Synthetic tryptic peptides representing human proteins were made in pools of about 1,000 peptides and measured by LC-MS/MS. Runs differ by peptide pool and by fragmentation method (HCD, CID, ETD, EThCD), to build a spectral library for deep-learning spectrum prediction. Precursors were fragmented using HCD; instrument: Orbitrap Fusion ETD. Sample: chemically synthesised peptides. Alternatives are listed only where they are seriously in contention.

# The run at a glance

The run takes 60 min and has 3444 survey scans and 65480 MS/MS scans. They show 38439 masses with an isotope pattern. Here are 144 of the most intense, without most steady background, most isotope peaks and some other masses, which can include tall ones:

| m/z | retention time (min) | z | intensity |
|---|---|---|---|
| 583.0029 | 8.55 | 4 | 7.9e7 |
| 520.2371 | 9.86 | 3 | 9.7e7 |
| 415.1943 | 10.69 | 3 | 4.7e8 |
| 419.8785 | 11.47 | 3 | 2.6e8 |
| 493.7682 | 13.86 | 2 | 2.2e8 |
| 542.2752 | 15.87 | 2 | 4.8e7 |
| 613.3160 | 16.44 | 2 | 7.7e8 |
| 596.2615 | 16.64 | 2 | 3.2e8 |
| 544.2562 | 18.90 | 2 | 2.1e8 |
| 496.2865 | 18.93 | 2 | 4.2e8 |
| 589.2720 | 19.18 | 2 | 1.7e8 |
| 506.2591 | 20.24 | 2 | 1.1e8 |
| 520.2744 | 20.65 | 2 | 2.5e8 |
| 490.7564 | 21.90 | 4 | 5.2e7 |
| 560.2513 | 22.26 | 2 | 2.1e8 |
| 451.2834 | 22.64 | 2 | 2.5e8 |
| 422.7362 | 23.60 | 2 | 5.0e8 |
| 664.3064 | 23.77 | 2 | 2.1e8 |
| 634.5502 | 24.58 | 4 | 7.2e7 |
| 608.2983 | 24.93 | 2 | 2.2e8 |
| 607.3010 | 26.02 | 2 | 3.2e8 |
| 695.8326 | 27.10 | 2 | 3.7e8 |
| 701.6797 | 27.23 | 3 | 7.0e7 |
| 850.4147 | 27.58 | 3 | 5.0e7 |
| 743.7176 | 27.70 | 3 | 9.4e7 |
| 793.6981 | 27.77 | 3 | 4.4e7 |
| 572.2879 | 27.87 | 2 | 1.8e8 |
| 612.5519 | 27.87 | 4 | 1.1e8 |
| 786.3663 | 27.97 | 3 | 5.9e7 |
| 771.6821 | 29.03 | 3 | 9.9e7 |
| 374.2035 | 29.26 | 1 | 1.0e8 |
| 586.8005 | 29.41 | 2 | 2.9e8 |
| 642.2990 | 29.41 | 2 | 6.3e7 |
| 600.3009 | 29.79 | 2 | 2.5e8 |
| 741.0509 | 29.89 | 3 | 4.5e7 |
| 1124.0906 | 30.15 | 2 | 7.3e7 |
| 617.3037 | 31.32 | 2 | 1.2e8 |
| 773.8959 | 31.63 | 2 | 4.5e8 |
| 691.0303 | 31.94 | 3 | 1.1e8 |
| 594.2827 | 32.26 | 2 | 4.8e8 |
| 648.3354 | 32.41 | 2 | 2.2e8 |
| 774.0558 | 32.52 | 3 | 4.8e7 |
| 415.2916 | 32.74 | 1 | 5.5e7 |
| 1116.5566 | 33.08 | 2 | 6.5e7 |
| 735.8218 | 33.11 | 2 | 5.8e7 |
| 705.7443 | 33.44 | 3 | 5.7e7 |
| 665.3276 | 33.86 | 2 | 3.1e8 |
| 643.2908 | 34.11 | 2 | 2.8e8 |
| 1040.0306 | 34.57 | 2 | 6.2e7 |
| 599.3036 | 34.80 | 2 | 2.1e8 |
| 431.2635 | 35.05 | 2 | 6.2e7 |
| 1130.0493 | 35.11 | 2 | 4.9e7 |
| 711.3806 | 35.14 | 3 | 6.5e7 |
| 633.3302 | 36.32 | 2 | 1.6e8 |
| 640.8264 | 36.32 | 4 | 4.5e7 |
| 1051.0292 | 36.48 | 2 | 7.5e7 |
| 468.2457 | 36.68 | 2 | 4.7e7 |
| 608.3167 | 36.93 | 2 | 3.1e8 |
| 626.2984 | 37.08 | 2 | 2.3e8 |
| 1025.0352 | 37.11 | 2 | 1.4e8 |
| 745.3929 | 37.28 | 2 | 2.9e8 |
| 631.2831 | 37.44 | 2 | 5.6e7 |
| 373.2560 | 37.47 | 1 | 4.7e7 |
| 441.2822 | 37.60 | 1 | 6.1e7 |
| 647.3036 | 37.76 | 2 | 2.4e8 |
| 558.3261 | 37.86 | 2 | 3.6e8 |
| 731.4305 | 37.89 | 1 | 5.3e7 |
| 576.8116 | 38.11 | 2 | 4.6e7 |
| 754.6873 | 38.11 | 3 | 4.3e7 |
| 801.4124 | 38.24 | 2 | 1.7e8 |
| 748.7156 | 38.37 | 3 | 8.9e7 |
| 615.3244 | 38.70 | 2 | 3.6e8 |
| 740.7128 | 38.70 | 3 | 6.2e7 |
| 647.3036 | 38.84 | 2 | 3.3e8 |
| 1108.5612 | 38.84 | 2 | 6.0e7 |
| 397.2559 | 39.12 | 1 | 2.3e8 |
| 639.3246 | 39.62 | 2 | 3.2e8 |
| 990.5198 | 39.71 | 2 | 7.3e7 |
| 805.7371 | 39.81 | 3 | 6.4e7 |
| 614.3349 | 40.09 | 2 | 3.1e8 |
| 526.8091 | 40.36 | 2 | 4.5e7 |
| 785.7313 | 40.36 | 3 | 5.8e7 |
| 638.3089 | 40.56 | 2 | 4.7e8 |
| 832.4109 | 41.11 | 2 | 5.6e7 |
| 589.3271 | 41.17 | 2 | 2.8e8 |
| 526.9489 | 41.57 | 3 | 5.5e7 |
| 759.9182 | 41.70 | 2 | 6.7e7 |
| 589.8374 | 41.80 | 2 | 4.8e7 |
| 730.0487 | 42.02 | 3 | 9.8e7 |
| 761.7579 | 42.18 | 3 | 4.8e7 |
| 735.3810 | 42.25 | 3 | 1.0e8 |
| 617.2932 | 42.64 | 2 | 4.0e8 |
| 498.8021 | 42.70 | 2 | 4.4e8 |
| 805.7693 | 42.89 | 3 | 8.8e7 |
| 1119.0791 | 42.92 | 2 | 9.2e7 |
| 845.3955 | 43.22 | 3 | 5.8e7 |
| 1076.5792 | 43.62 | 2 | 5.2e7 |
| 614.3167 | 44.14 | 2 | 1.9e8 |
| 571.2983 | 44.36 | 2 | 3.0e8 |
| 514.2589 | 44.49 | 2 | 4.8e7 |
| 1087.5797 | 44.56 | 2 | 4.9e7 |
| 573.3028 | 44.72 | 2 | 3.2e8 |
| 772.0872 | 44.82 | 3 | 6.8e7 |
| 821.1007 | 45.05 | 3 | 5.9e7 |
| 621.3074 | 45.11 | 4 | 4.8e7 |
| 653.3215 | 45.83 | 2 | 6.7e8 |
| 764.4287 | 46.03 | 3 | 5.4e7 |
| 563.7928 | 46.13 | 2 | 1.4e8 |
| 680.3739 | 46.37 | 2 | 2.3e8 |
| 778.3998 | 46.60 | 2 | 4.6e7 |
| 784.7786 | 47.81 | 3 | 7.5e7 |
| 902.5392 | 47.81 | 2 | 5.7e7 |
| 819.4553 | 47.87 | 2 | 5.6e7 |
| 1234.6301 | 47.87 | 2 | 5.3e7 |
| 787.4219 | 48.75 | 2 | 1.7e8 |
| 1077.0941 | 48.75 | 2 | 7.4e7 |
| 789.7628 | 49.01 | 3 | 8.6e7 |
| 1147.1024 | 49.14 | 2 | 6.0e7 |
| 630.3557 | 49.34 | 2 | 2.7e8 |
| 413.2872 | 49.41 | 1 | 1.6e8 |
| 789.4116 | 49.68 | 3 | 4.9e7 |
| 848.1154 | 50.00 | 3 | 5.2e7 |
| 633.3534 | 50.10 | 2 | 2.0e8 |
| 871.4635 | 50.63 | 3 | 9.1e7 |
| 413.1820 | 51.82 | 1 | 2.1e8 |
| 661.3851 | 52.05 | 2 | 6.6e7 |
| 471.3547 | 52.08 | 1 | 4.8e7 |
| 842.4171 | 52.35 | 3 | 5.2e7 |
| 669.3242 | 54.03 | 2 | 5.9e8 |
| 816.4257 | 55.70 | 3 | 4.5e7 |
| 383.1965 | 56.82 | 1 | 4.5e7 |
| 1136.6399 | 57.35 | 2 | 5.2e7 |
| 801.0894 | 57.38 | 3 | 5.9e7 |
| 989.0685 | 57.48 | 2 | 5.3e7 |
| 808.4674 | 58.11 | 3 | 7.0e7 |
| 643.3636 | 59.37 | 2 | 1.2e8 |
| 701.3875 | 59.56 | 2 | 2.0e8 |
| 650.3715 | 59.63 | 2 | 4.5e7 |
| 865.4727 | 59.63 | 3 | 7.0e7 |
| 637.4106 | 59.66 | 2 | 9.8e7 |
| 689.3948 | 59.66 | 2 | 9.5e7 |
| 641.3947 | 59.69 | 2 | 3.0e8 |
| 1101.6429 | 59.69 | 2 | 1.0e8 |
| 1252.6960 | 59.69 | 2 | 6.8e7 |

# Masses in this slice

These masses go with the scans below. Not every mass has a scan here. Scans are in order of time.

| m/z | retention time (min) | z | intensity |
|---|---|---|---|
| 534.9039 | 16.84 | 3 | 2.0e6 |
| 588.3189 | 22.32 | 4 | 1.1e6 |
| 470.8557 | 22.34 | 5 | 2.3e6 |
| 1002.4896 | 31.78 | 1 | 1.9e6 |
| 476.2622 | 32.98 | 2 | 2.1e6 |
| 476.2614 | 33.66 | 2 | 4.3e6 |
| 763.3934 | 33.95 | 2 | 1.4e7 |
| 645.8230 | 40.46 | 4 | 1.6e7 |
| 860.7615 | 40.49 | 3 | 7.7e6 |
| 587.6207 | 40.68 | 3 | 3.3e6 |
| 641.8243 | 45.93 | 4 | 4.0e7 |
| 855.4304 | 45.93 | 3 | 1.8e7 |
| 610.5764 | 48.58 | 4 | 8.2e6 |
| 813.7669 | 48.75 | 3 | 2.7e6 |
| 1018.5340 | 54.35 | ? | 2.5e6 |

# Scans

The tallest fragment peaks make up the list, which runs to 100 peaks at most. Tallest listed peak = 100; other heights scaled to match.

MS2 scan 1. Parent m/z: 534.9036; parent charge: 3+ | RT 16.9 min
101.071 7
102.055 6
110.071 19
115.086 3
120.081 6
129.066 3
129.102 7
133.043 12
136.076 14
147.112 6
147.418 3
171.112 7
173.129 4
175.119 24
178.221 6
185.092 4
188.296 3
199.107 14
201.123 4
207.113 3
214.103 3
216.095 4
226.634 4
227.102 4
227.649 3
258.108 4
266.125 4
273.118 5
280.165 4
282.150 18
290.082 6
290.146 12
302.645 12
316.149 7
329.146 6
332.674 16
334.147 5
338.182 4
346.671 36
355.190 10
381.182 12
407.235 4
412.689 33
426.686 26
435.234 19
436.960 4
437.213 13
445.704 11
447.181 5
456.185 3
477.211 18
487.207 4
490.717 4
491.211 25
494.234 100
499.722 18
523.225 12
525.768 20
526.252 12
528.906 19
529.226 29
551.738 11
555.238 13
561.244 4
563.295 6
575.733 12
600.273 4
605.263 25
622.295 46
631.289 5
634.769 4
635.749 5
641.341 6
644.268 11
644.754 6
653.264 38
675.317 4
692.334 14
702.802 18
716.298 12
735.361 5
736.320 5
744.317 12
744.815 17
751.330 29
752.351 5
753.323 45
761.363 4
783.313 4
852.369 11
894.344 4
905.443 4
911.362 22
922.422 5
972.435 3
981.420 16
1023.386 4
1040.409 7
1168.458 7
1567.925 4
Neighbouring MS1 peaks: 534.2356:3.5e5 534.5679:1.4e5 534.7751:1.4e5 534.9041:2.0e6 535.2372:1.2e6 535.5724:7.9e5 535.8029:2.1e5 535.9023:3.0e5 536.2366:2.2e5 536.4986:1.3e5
Ions assigned: y1 (175.119) | y2 (290.146) | y3 (437.213) | y4 (494.234) | y5 (622.295) | y6 (751.330) | y7 (911.362) | y7²⁺ (456.185) | y8 (1040.409) | y9 (1168.458) | y10²⁺ (653.264) | y11²⁺ (702.802) | y12²⁺ (753.323) | b2 (199.107) | b4 (435.234) | b5 (563.295) | b5²⁺ (282.150) | b6 (692.334) | b6²⁺ (346.671) | b7 (852.369) | b7²⁺ (426.686) | b8 (981.420) | b8²⁺ (491.211) | b9²⁺ (555.238) | y2-NH3 (273.118) | y4-NH3 (477.211) | y5-NH3 (605.263) | y5-H2O²⁺ (302.645) | y7-NH3 (894.344) | y7-H2O²⁺ (447.181) | y8-NH3 (1023.386) | y9-H2O²⁺ (575.733) | y10-H2O²⁺ (644.268) | y10-NH3²⁺ (644.754) | y12-H2O²⁺ (744.317) | y12-NH3²⁺ (744.815) | b3-H2O (280.165) | b6-NH3 (675.317) | a2 (171.112) | a4 (407.235) | precursor-H2O³⁺ (528.906) | precursor-NH3³⁺ (529.226) | int(TV-CO) (173.129) | int(TV) (201.123) | int(QE) (258.108) | int(HQ) (266.125) | int(EC[+57.0215]) (290.082) | int(TVH) (338.182) | Q immonium (101.071) | E immonium (102.055) | H immonium (110.071) | F immonium (120.081) | C(cam) immonium (133.043)
Proposed sequence: PTVHQEC[+57.0215]EQGFDR 0.99

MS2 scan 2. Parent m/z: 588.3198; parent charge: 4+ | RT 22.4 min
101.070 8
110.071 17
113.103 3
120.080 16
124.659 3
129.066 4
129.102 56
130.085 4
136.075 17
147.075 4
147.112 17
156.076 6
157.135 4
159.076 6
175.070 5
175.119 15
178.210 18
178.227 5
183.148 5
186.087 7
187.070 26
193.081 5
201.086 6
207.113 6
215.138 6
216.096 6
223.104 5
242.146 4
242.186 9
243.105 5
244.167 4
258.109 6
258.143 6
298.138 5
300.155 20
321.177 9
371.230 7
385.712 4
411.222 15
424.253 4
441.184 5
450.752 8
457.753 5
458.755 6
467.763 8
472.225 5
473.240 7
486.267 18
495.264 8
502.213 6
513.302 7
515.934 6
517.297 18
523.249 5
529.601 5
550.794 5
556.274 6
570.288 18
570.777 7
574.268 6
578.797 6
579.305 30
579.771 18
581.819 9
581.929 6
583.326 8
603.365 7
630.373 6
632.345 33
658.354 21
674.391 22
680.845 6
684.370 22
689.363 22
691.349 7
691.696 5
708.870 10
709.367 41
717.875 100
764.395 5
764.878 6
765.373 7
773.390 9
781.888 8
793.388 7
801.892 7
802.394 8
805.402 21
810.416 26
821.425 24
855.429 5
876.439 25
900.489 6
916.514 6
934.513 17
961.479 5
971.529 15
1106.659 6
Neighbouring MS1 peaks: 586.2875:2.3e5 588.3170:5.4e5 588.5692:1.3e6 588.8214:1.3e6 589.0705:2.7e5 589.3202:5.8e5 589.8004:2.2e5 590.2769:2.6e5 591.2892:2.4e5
Ions assigned: y1 (175.119) | y5 (583.326) | y6 (684.370) | y7 (821.425) | y7²⁺ (411.222) | y8 (934.513) | y8²⁺ (467.763) | y9²⁺ (517.297) | y10²⁺ (581.819) | y11²⁺ (632.345) | y12²⁺ (689.363) | y13²⁺ (717.875) | y15²⁺ (810.416) | b2 (242.186) | b6 (630.373) | b9 (916.514) | b9²⁺ (458.755) | b14²⁺ (708.870) | y12-NH3²⁺ (680.845) | y13-NH3²⁺ (709.367) | y14-NH3²⁺ (773.390) | y15-NH3²⁺ (801.892) | int(GQG) (243.105) | Q immonium (101.070) | H immonium (110.071) | y15-NH3²⁺ iso1 (802.394)
Proposed sequence: LKTLSSTGQGNTEVIHTGTLHR 0.99

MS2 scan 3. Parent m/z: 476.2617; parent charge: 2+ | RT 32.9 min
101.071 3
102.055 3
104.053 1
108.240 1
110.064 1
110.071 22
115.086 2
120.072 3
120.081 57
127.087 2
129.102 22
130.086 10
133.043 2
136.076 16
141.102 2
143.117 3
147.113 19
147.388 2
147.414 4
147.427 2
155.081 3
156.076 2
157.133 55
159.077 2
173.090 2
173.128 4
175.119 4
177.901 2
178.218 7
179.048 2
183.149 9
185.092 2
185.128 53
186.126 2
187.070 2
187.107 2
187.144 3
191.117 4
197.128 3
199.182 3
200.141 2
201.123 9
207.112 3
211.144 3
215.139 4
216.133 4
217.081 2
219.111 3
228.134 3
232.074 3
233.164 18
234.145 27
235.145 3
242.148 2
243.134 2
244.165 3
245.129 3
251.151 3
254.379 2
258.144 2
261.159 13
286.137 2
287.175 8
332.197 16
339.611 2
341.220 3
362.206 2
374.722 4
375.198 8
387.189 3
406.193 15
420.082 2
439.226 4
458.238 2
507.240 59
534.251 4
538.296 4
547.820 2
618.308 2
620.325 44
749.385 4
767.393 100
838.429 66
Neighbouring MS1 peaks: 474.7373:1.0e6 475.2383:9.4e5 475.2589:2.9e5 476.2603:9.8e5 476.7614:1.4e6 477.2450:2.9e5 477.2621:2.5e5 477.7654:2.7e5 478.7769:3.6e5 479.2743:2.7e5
Ions assigned: y1 (147.113) | y2 (234.145) | y4 (406.193) | y5 (507.240) | y6 (620.325) | y7 (767.393) | y8 (838.429) | b2 (185.128) | b3 (332.197) | y1-H2O (129.102) | y1-NH3 (130.086) | y2-H2O (216.133) | y7-H2O (749.385) | y7-H2O²⁺ (375.198) | a2 (157.133) | int(TG) (159.077) | int(LT-CO) (187.144) | int(AF-CO) (191.117) | int(LT-H2O) (197.128) | int(LT) (215.139) | int(AF) (219.111) | int(FL-CO) (233.164) | int(FL) (261.159) | int(FLT) (362.206) | int(LTGD) (387.189) | F immonium (120.081) | y2 iso1 (235.145)
Proposed sequence: LAFLTGDSK 0.99

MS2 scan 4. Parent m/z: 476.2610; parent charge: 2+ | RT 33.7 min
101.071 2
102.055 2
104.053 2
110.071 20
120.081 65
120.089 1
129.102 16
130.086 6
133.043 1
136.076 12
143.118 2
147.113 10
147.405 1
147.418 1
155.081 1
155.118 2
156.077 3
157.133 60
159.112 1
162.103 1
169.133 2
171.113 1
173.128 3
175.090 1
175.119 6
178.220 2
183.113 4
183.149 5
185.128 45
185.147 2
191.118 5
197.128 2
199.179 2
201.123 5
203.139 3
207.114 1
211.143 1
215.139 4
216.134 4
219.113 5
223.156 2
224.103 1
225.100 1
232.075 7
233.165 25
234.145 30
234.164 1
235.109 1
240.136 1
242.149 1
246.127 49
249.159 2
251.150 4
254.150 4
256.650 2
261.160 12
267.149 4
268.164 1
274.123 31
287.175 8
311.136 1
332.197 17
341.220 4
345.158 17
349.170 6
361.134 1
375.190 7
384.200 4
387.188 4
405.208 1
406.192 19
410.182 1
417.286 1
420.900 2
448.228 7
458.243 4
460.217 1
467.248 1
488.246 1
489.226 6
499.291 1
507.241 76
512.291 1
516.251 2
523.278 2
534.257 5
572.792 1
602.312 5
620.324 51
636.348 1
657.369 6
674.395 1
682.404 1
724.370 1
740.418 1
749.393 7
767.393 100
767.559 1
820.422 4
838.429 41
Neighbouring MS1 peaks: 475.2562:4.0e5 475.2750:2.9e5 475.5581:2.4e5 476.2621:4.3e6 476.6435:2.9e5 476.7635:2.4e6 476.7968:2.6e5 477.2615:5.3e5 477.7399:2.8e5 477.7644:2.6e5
The same precursor as scan 3. Recurring here: that scan's b3, y1, y2, y4, y5, y6, y7 and y8.
Ions assigned: y1 (147.113) | y2 (234.145) | y3 (349.170) | y4 (406.192) | y5 (507.241) | y6 (620.324) | y7 (767.393) | y7²⁺ (384.200) | y8 (838.429) | b2 (185.128) | b3 (332.197) | y1-H2O (129.102) | y1-NH3 (130.086) | y2-H2O (216.134) | y5-H2O (489.226) | y6-H2O (602.312) | y8-H2O (820.422) | a2 (157.133) | int(AF-CO) (191.118) | int(LT-H2O) (197.128) | int(LT) (215.139) | int(AF) (219.113) | int(FL-CO) (233.165) | int(FL) (261.160) | int(TGDS) (361.134) | int(LTGD) (387.188) | F immonium (120.081) | int(FL-CO) iso1 (234.164)
Proposed sequence: LAFLTGDSK 0.99

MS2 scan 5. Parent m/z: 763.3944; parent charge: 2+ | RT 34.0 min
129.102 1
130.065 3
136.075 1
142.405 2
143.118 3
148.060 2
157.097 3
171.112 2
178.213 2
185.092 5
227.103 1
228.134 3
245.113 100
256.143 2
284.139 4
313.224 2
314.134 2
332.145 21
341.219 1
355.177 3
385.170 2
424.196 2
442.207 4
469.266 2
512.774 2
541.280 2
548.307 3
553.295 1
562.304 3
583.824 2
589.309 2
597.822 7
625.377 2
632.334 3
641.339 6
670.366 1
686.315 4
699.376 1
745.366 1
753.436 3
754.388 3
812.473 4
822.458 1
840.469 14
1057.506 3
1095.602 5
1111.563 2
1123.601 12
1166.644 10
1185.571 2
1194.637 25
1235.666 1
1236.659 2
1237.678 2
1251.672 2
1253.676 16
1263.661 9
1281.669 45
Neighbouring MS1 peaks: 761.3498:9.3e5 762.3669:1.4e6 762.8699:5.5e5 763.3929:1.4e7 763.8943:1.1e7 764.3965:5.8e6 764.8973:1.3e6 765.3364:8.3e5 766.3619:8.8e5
Ions assigned: y1 (148.060) | y2 (245.113) | y3 (332.145) | y6 (686.315) | y9 (1057.506) | y10 (1185.571) | b2 (171.112) | b3 (228.134) | b4 (341.219) | b6 (625.377) | b7 (753.436) | b8 (840.469) | b10 (1123.601) | b10²⁺ (562.304) | b11 (1194.637) | b11²⁺ (597.822) | b12 (1281.669) | b12²⁺ (641.339) | y2-H2O (227.103) | y3-H2O (314.134) | y4-H2O (385.170) | b8-H2O (822.458) | b10-H2O²⁺ (553.295) | b11-NH3²⁺ (589.309) | b12-H2O (1263.661) | b12-H2O²⁺ (632.334) | a2 (143.118) | a4 (313.224) | a8 (812.473) | a10 (1095.602) | a11 (1166.644) | a12 (1253.676) | precursor-H2O²⁺ (754.388) | int(SP-CO) (157.097) | int(SP) (185.092) | int(PW-CO) (256.143) | int(PW) (284.139) | int(PWA) (355.177) | int(SPWA) (442.207)
Proposed sequence: GLGLQRQSPWASPE 0.99

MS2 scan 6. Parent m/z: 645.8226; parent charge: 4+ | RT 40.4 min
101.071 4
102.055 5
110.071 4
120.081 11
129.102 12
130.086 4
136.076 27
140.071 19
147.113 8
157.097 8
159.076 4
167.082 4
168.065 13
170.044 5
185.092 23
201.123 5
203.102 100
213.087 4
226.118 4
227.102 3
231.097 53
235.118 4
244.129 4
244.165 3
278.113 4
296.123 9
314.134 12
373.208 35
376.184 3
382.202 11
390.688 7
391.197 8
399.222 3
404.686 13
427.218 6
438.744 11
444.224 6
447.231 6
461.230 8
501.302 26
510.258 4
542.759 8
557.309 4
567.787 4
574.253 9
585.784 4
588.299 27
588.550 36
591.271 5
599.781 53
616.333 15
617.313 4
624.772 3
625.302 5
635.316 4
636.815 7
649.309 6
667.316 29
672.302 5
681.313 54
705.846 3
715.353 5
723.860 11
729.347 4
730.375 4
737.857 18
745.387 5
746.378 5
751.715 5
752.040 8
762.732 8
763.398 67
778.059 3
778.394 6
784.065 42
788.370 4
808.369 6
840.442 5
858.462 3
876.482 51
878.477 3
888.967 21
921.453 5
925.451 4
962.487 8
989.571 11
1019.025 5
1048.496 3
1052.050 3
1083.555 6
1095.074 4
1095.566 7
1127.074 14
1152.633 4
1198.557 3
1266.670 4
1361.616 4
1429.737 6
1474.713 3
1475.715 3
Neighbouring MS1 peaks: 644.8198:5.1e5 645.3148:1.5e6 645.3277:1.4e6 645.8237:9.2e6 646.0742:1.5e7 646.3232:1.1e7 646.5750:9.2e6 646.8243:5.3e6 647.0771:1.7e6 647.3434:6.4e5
Ions assigned: y1 (147.113) | y3 (373.208) | y4 (501.302) | y5 (616.333) | y6 (763.398) | y6²⁺ (382.202) | y7 (876.482) | y7²⁺ (438.744) | y8 (989.571) | y9 (1152.633) | y10 (1266.670) | y11 (1429.737) | y13²⁺ (840.442) | y14²⁺ (888.967) | y15²⁺ (962.487) | y16²⁺ (1019.025) | y17²⁺ (1083.555) | y18²⁺ (1127.074) | y18³⁺ (751.715) | y19³⁺ (784.065) | y19⁴⁺ (588.299) | b2 (231.097) | y1-H2O (129.102) | y1-NH3 (130.086) | y6-H2O (745.387) | y6-NH3 (746.378) | y7-H2O (858.462) | y18-CH4SO²⁺ (1095.074) | b2-H2O (213.087) | a2 (203.102) | int(PS-CO) (157.097) | int(PS-H2O) (167.082) | int(PS) (185.092) | int(EP) (227.102) | int(PH) (235.118) | int(DK) (244.129) | int(YN) (278.113) | int(EPS-H2O) (296.123) | int(EPS) (314.134) | int(IFD) (376.184) | int(IYN) (391.197) | int(PSEI) (427.218) | int(PSEIM[+15.9949]) (574.253) | int(PHIYN) (625.302) | int(PHIYNY) (788.370) | E immonium (102.055) | H immonium (110.071) | F immonium (120.081) | Y immonium (136.076) | y19⁴⁺ iso1 (588.550) | y18³⁺ iso1 (752.040) | y18-CH4SO²⁺ iso1 (1095.566)
Proposed sequence: TEPSEIM[+15.9949]PHIYNYLIFDKPEK 0.99

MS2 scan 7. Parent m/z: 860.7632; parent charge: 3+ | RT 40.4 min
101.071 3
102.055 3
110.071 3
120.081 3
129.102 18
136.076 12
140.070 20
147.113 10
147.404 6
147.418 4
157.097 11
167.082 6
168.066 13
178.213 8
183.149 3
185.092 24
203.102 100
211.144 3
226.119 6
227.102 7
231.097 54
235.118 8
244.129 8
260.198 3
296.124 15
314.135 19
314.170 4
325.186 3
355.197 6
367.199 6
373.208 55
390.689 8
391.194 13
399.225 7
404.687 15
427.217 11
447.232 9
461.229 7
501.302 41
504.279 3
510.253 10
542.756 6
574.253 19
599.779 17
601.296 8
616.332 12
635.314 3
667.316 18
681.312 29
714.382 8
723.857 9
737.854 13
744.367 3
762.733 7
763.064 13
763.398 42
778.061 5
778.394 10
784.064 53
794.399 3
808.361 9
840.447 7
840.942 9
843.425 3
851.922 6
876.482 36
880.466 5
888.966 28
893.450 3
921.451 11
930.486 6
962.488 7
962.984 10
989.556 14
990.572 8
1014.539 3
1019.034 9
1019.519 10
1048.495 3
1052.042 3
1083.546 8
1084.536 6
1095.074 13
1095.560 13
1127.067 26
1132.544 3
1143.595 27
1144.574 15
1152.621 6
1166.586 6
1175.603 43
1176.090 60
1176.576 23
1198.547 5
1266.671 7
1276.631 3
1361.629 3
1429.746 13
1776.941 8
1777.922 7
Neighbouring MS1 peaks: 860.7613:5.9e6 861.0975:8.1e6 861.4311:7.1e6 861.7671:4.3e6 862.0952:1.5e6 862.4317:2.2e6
Same neutral mass as scan 6, in a different charge state and at about the same time. Shared peaks include that scan's y11, y13²⁺, y14²⁺, y15²⁺, y16²⁺, y17²⁺, y18²⁺ and y19³⁺.
Ions assigned: y1 (147.113) | y3 (373.208) | y4 (501.302) | y5 (616.332) | y6 (763.398) | y7 (876.482) | y8 (989.556) | y9 (1152.621) | y10 (1266.671) | y11 (1429.746) | y13²⁺ (840.447) | y14 (1776.941) | y14²⁺ (888.966) | y15²⁺ (962.488) | y16²⁺ (1019.034) | y17²⁺ (1083.546) | y18²⁺ (1127.067) | y19²⁺ (1175.603) | y19³⁺ (784.064) | b2 (231.097) | y1-H2O (129.102) | y3-H2O (355.197) | y14-NH3²⁺ (880.466) | y15-CH4SO²⁺ (930.486) | y18-CH4SO²⁺ (1095.074) | y19-CH4SO²⁺ (1143.595) | y19-H2O²⁺ (1166.586) | b19-NH3²⁺ (1144.574) | a2 (203.102) | int(PS-CO) (157.097) | int(PS-H2O) (167.082) | int(PS) (185.092) | int(EP) (227.102) | int(PH) (235.118) | int(DK) (244.129) | int(EPS-H2O) (296.124) | int(EPS) (314.135) | int(IYN) (391.194) | int(PSEI) (427.217) | int(NYLI) (504.279) | int(PSEIM[+15.9949]) (574.253) | E immonium (102.055) | H immonium (110.071) | F immonium (120.081) | Y immonium (136.076) | y13²⁺ iso1 (840.942) | y15²⁺ iso1 (962.984) | y8 iso1 (990.572) | y16²⁺ iso1 (1019.519) | y18-CH4SO²⁺ iso1 (1095.560) | y19²⁺ iso1 (1176.090) | y19²⁺ iso2 (1176.576) | y14 iso1 (1777.922)
Proposed sequence: TEPSEIM[+15.9949]PHIYNYLIFDKPEK 0.99

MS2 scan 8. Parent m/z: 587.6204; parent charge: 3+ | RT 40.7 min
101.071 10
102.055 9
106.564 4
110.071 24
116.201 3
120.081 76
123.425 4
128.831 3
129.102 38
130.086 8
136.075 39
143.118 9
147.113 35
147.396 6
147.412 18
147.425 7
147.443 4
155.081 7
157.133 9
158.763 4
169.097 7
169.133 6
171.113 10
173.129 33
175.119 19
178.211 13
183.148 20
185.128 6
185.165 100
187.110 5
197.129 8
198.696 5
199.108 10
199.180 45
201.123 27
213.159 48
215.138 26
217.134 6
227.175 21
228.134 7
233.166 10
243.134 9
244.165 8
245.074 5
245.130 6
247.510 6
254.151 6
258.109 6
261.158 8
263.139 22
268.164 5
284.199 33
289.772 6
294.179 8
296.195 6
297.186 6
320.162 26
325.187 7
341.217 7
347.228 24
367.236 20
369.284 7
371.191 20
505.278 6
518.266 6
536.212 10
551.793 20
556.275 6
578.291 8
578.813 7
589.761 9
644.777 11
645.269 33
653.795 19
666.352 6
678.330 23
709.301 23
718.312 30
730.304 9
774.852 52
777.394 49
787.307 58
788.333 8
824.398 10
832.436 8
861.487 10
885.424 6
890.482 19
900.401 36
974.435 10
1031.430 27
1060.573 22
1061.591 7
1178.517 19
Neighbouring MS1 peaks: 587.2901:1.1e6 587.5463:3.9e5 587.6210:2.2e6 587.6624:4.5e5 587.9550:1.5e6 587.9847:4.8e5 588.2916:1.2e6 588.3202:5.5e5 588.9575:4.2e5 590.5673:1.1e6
Ions assigned: y1 (147.113) | y4 (536.212) | y6 (730.304) | y7 (787.307) | y8 (900.401) | y9 (1031.430) | y10 (1178.517) | y10²⁺ (589.761) | y11²⁺ (653.795) | y12²⁺ (718.312) | y13²⁺ (774.852) | y14²⁺ (824.398) | b2 (213.159) | b7 (861.487) | y1-H2O (129.102) | y1-NH3 (130.086) | y11-H2O²⁺ (644.777) | y11-NH3²⁺ (645.269) | y12-H2O²⁺ (709.301) | a2 (185.165) | int(IG-CO) (143.118) | int(IG) (171.113) | int(LE-CO) (215.138) | int(MI-CO) (217.134) | int(IGG) (228.134) | int(LE) (243.134) | int(MI) (245.130) | int(EQ) (258.109) | int(LEQ) (371.191) | int(LEQF) (518.266) | Q immonium (101.071) | E immonium (102.055) | H immonium (110.071) | F immonium (120.081)
Proposed sequence: LVLEQFMIGGHC[+57.0215]NDK 0.99

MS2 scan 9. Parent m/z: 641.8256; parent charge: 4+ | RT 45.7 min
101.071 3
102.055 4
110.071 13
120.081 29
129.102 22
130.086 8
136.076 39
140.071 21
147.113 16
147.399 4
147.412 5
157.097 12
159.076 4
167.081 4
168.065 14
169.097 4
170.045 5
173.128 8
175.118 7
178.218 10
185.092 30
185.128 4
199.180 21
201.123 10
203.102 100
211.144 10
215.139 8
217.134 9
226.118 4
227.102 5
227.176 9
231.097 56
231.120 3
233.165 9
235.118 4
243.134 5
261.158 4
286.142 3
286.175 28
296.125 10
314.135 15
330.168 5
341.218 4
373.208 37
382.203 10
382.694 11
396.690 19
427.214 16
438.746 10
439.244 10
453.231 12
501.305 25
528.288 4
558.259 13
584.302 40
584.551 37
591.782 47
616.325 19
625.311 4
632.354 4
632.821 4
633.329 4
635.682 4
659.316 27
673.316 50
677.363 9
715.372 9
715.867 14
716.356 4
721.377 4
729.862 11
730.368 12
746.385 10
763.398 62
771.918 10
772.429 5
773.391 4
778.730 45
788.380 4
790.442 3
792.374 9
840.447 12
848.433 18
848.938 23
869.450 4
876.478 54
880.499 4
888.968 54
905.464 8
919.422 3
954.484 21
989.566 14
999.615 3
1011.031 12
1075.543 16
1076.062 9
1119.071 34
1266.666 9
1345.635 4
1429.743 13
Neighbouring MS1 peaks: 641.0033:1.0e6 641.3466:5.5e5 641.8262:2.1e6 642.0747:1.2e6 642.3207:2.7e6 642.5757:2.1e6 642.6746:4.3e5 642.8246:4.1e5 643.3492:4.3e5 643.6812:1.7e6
Relative to scan 6, the neutral mass is about 15.99 Da lighter. Shared peaks include that scan's y6²⁺, y7, y7²⁺, y8, y10, y11, y13²⁺ and y14²⁺. Moved by the same mass, divided by the ion's charge: that scan's y15²⁺ to 954.484, y16²⁺ to 1011.031, y17²⁺ to 1075.543, y18²⁺ to 1119.071, y18³⁺ to 746.385.
Ions assigned: y1 (147.113) | y3 (373.208) | y4 (501.305) | y5 (616.325) | y6 (763.398) | y6²⁺ (382.203) | y7 (876.478) | y7²⁺ (438.746) | y8 (989.566) | y10 (1266.666) | y11 (1429.743) | y11²⁺ (715.372) | y12²⁺ (771.918) | y13²⁺ (840.447) | y14²⁺ (888.968) | y15²⁺ (954.484) | y16²⁺ (1011.031) | y17²⁺ (1075.543) | y18²⁺ (1119.071) | y18³⁺ (746.385) | y19³⁺ (778.730) | y19⁴⁺ (584.302) | b2 (231.097) | y1-H2O (129.102) | y1-NH3 (130.086) | a2 (203.102) | int(PS-CO) (157.097) | int(PS-H2O) (167.081) | int(PS) (185.092) | int(LI-CO) (199.180) | int(EI-CO) (215.139) | int(EP) (227.102) | int(LI) (227.176) | int(IF-CO) (233.165) | int(PH) (235.118) | int(EI) (243.134) | int(IF) (261.158) | int(EPS-H2O) (296.125) | int(EPS) (314.135) | int(SEI) (330.168) | int(PSEI) (427.214) | int(PSEIM) (558.259) | int(PHIYN) (625.311) | int(PHIYNY) (788.380) | E immonium (102.055) | H immonium (110.071) | F immonium (120.081) | Y immonium (136.076) | y7²⁺ iso1 (439.244) | y19⁴⁺ iso1 (584.551) | y11²⁺ iso1 (715.867) | y12²⁺ iso1 (772.429) | y17²⁺ iso1 (1076.062)
Proposed sequence: TEPSEIMPHIYNYLIFDKPEK 0.99

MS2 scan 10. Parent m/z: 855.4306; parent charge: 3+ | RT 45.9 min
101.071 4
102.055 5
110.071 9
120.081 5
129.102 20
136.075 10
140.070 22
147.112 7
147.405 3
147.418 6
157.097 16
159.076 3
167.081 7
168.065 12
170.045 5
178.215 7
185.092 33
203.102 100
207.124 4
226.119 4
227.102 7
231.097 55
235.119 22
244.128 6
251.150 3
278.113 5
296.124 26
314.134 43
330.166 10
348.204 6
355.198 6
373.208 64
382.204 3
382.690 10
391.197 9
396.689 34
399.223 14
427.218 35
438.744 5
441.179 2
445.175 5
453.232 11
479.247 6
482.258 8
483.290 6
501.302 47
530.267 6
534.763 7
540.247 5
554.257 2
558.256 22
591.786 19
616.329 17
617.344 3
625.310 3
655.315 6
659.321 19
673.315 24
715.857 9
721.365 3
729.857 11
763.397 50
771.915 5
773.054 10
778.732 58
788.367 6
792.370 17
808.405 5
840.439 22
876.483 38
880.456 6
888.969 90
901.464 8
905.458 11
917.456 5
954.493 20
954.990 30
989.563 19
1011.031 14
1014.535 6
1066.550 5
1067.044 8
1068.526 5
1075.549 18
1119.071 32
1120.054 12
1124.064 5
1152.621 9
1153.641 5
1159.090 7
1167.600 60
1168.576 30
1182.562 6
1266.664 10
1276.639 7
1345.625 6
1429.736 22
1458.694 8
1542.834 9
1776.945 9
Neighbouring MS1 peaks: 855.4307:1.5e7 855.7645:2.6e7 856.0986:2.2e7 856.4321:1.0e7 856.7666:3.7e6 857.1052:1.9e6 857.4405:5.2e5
The same neutral mass as scan 9, in a different charge state and at about the same time. The peaks in common include scan 9's y12²⁺, y13²⁺, y14²⁺, y15²⁺, y16²⁺, y17²⁺, y18²⁺ and y19³⁺.
Ions assigned: y1 (147.112) | y3 (373.208) | y4 (501.302) | y4²⁺ (251.150) | y5 (616.329) | y6 (763.397) | y6²⁺ (382.204) | y7 (876.483) | y7²⁺ (438.744) | y8 (989.563) | y9 (1152.621) | y10 (1266.664) | y11 (1429.736) | y12 (1542.834) | y12²⁺ (771.915) | y13²⁺ (840.439) | y14 (1776.945) | y14²⁺ (888.969) | y15²⁺ (954.493) | y16²⁺ (1011.031) | y17²⁺ (1075.549) | y18²⁺ (1119.071) | y19²⁺ (1167.600) | y19³⁺ (778.732) | b2 (231.097) | y1-H2O (129.102) | y3-H2O (355.198) | y4-H2O (483.290) | y14-NH3²⁺ (880.456) | y17-H2O²⁺ (1066.550) | y17-NH3²⁺ (1067.044) | y19-NH3²⁺ (1159.090) | a2 (203.102) | int(PS-CO) (157.097) | int(PS-H2O) (167.081) | int(PS) (185.092) | int(PH-CO) (207.124) | int(EP) (227.102) | int(PH) (235.119) | int(DK) (244.128) | int(YN) (278.113) | int(EPS-H2O) (296.124) | int(EPS) (314.134) | int(SEI) (330.166) | int(PHI) (348.204) | int(IYN) (391.197) | int(PSEI) (427.218) | int(YNY) (441.179) | int(IMPH) (479.247) | int(IYNY) (554.257) | int(PSEIM) (558.256) | int(PHIYN) (625.310) | int(PSEIMP) (655.315) | int(PHIYNY) (788.367) | E immonium (102.055) | H immonium (110.071) | F immonium (120.081) | Y immonium (136.075) | y15²⁺ iso1 (954.990) | y9 iso1 (1153.641)
Proposed sequence: TEPSEIMPHIYNYLIFDKPEK 0.99

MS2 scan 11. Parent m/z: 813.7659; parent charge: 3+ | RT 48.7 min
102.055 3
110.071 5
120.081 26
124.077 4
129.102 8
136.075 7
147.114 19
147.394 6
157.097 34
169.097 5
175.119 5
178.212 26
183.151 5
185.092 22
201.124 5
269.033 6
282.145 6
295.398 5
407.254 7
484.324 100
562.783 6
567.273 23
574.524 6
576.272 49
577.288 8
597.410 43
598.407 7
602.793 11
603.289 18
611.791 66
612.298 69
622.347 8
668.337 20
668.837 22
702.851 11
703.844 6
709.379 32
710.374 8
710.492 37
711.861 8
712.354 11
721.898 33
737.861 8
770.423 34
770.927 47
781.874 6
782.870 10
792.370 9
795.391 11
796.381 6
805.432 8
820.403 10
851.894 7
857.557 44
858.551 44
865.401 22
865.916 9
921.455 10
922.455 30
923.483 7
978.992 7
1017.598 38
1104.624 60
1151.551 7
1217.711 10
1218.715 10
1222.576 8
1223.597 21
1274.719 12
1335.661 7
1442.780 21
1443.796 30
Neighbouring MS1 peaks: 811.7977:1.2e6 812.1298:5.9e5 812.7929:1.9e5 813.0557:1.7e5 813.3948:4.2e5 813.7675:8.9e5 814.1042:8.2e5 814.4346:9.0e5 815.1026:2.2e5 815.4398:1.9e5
Ions assigned: y1 (175.119) | y4 (484.324) | y5 (597.410) | y6 (710.492) | y7 (857.557) | y8 (1017.598) | y9 (1104.624) | y10 (1217.711) | b3 (407.254) | b5 (622.347) | b6 (709.379) | b8 (921.455) | b10 (1151.551) | b10²⁺ (576.272) | b11 (1222.576) | b11²⁺ (611.791) | b12 (1335.661) | b12²⁺ (668.337) | b13²⁺ (711.861) | b15²⁺ (865.401) | b10-H2O²⁺ (567.273) | b11-H2O²⁺ (602.793) | b11-NH3²⁺ (603.289) | b13-H2O²⁺ (702.851) | b14-H2O²⁺ (782.870) | int(SP-CO) (157.097) | int(SP) (185.092) | int(LS) (201.124) | E immonium (102.055) | H immonium (110.071) | F immonium (120.081) | y5 iso1 (598.407) | b11²⁺ iso1 (612.298) | b12²⁺ iso1 (668.837) | b6 iso1 (710.374) | b13²⁺ iso1 (712.354) | y7 iso1 (858.551) | b15²⁺ iso1 (865.916) | y10 iso1 (1218.715)
Proposed sequence: RHLSQSPDTEALSC[+57.0215]FLIPVLR 0.99

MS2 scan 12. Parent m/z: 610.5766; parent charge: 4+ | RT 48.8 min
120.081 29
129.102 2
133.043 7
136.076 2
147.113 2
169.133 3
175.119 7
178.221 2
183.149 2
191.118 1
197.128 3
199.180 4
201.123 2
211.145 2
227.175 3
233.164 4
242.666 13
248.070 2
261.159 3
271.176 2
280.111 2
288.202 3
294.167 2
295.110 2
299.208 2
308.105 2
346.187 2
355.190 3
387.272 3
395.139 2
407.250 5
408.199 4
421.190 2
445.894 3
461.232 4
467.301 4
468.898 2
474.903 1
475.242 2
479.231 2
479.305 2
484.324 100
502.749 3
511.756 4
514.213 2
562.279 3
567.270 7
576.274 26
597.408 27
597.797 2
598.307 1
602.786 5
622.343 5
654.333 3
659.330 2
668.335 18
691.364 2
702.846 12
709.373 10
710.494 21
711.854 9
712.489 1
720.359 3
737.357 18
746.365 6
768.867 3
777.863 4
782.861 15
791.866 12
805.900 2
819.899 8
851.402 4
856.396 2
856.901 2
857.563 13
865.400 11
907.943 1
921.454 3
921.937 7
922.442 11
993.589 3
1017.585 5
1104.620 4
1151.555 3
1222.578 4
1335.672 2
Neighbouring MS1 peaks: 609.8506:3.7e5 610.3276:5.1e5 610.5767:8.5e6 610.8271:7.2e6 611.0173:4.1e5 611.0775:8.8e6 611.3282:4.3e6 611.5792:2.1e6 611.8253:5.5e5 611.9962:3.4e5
The same neutral mass as scan 11, at another charge and at about the same time. Shared peaks include scan 11's b15²⁺, y1, y4, y5, y6, y7, y8 and y9.
Ions assigned: y1 (175.119) | y2 (288.202) | y3 (387.272) | y4 (484.324) | y4²⁺ (242.666) | y5 (597.408) | y5²⁺ (299.208) | y6 (710.494) | y7 (857.563) | y8 (1017.585) | y9 (1104.620) | b2 (294.167) | b3 (407.250) | b5 (622.343) | b6 (709.373) | b6²⁺ (355.190) | b8 (921.454) | b8²⁺ (461.232) | b9²⁺ (511.756) | b10 (1151.555) | b10²⁺ (576.274) | b11 (1222.578) | b11³⁺ (408.199) | b12 (1335.672) | b12²⁺ (668.335) | b12³⁺ (445.894) | b13²⁺ (711.854) | b13³⁺ (474.903) | b14²⁺ (791.866) | b15²⁺ (865.400) | b16²⁺ (921.937) | y2-NH3 (271.176) | y4-NH3 (467.301) | b6-H2O (691.364) | b6-H2O²⁺ (346.187) | b9-H2O²⁺ (502.749) | b10-H2O²⁺ (567.270) | b11-H2O²⁺ (602.786) | b12-H2O²⁺ (659.330) | b13-H2O²⁺ (702.846) | b14-H2O²⁺ (782.861) | b15-H2O²⁺ (856.396) | int(PV-CO) (169.133) | int(IP-CO) (183.149) | int(PV) (197.128) | int(LI-CO) (199.180) | int(LS) (201.123) | int(IP) (211.145) | int(LI) (227.175) | int(FL-CO) (233.164) | int(SC[+57.0215]) (248.070) | int(FL) (261.159) | int(C[+57.0215]F-CO) (280.111) | int(C[+57.0215]F) (308.105) | int(SC[+57.0215]F) (395.139) | int(C[+57.0215]FL) (421.190) | int(PDTEA) (514.213) | F immonium (120.081) | C(cam) immonium (133.043) | b13³⁺ iso1 (475.242) | b15-H2O²⁺ iso1 (856.901) | b16²⁺ iso1 (922.442)
Proposed sequence: RHLSQSPDTEALSC[+57.0215]FLIPVLR 0.99

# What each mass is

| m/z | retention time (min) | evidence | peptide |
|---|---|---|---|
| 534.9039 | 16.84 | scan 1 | PTVHQEC[+57.0215]EQGFDR |
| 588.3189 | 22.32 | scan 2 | LKTLSSTGQGNTEVIHTGTLHR |
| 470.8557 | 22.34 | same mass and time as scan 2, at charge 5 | LKTLSSTGQGNTEVIHTGTLHR |
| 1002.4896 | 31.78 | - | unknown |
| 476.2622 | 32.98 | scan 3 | LAFLTGDSK |
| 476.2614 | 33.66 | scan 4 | LAFLTGDSK |
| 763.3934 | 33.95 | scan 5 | GLGLQRQSPWASPE |
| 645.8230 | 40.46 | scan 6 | TEPSEIM[+15.9949]PHIYNYLIFDKPEK |
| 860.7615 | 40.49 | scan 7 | TEPSEIM[+15.9949]PHIYNYLIFDKPEK |
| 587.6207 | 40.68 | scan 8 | LVLEQFMIGGHC[+57.0215]NDK |
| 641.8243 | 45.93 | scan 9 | TEPSEIMPHIYNYLIFDKPEK |
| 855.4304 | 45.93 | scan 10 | TEPSEIMPHIYNYLIFDKPEK |
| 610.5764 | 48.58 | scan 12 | RHLSQSPDTEALSC[+57.0215]FLIPVLR |
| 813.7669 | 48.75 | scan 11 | RHLSQSPDTEALSC[+57.0215]FLIPVLR |
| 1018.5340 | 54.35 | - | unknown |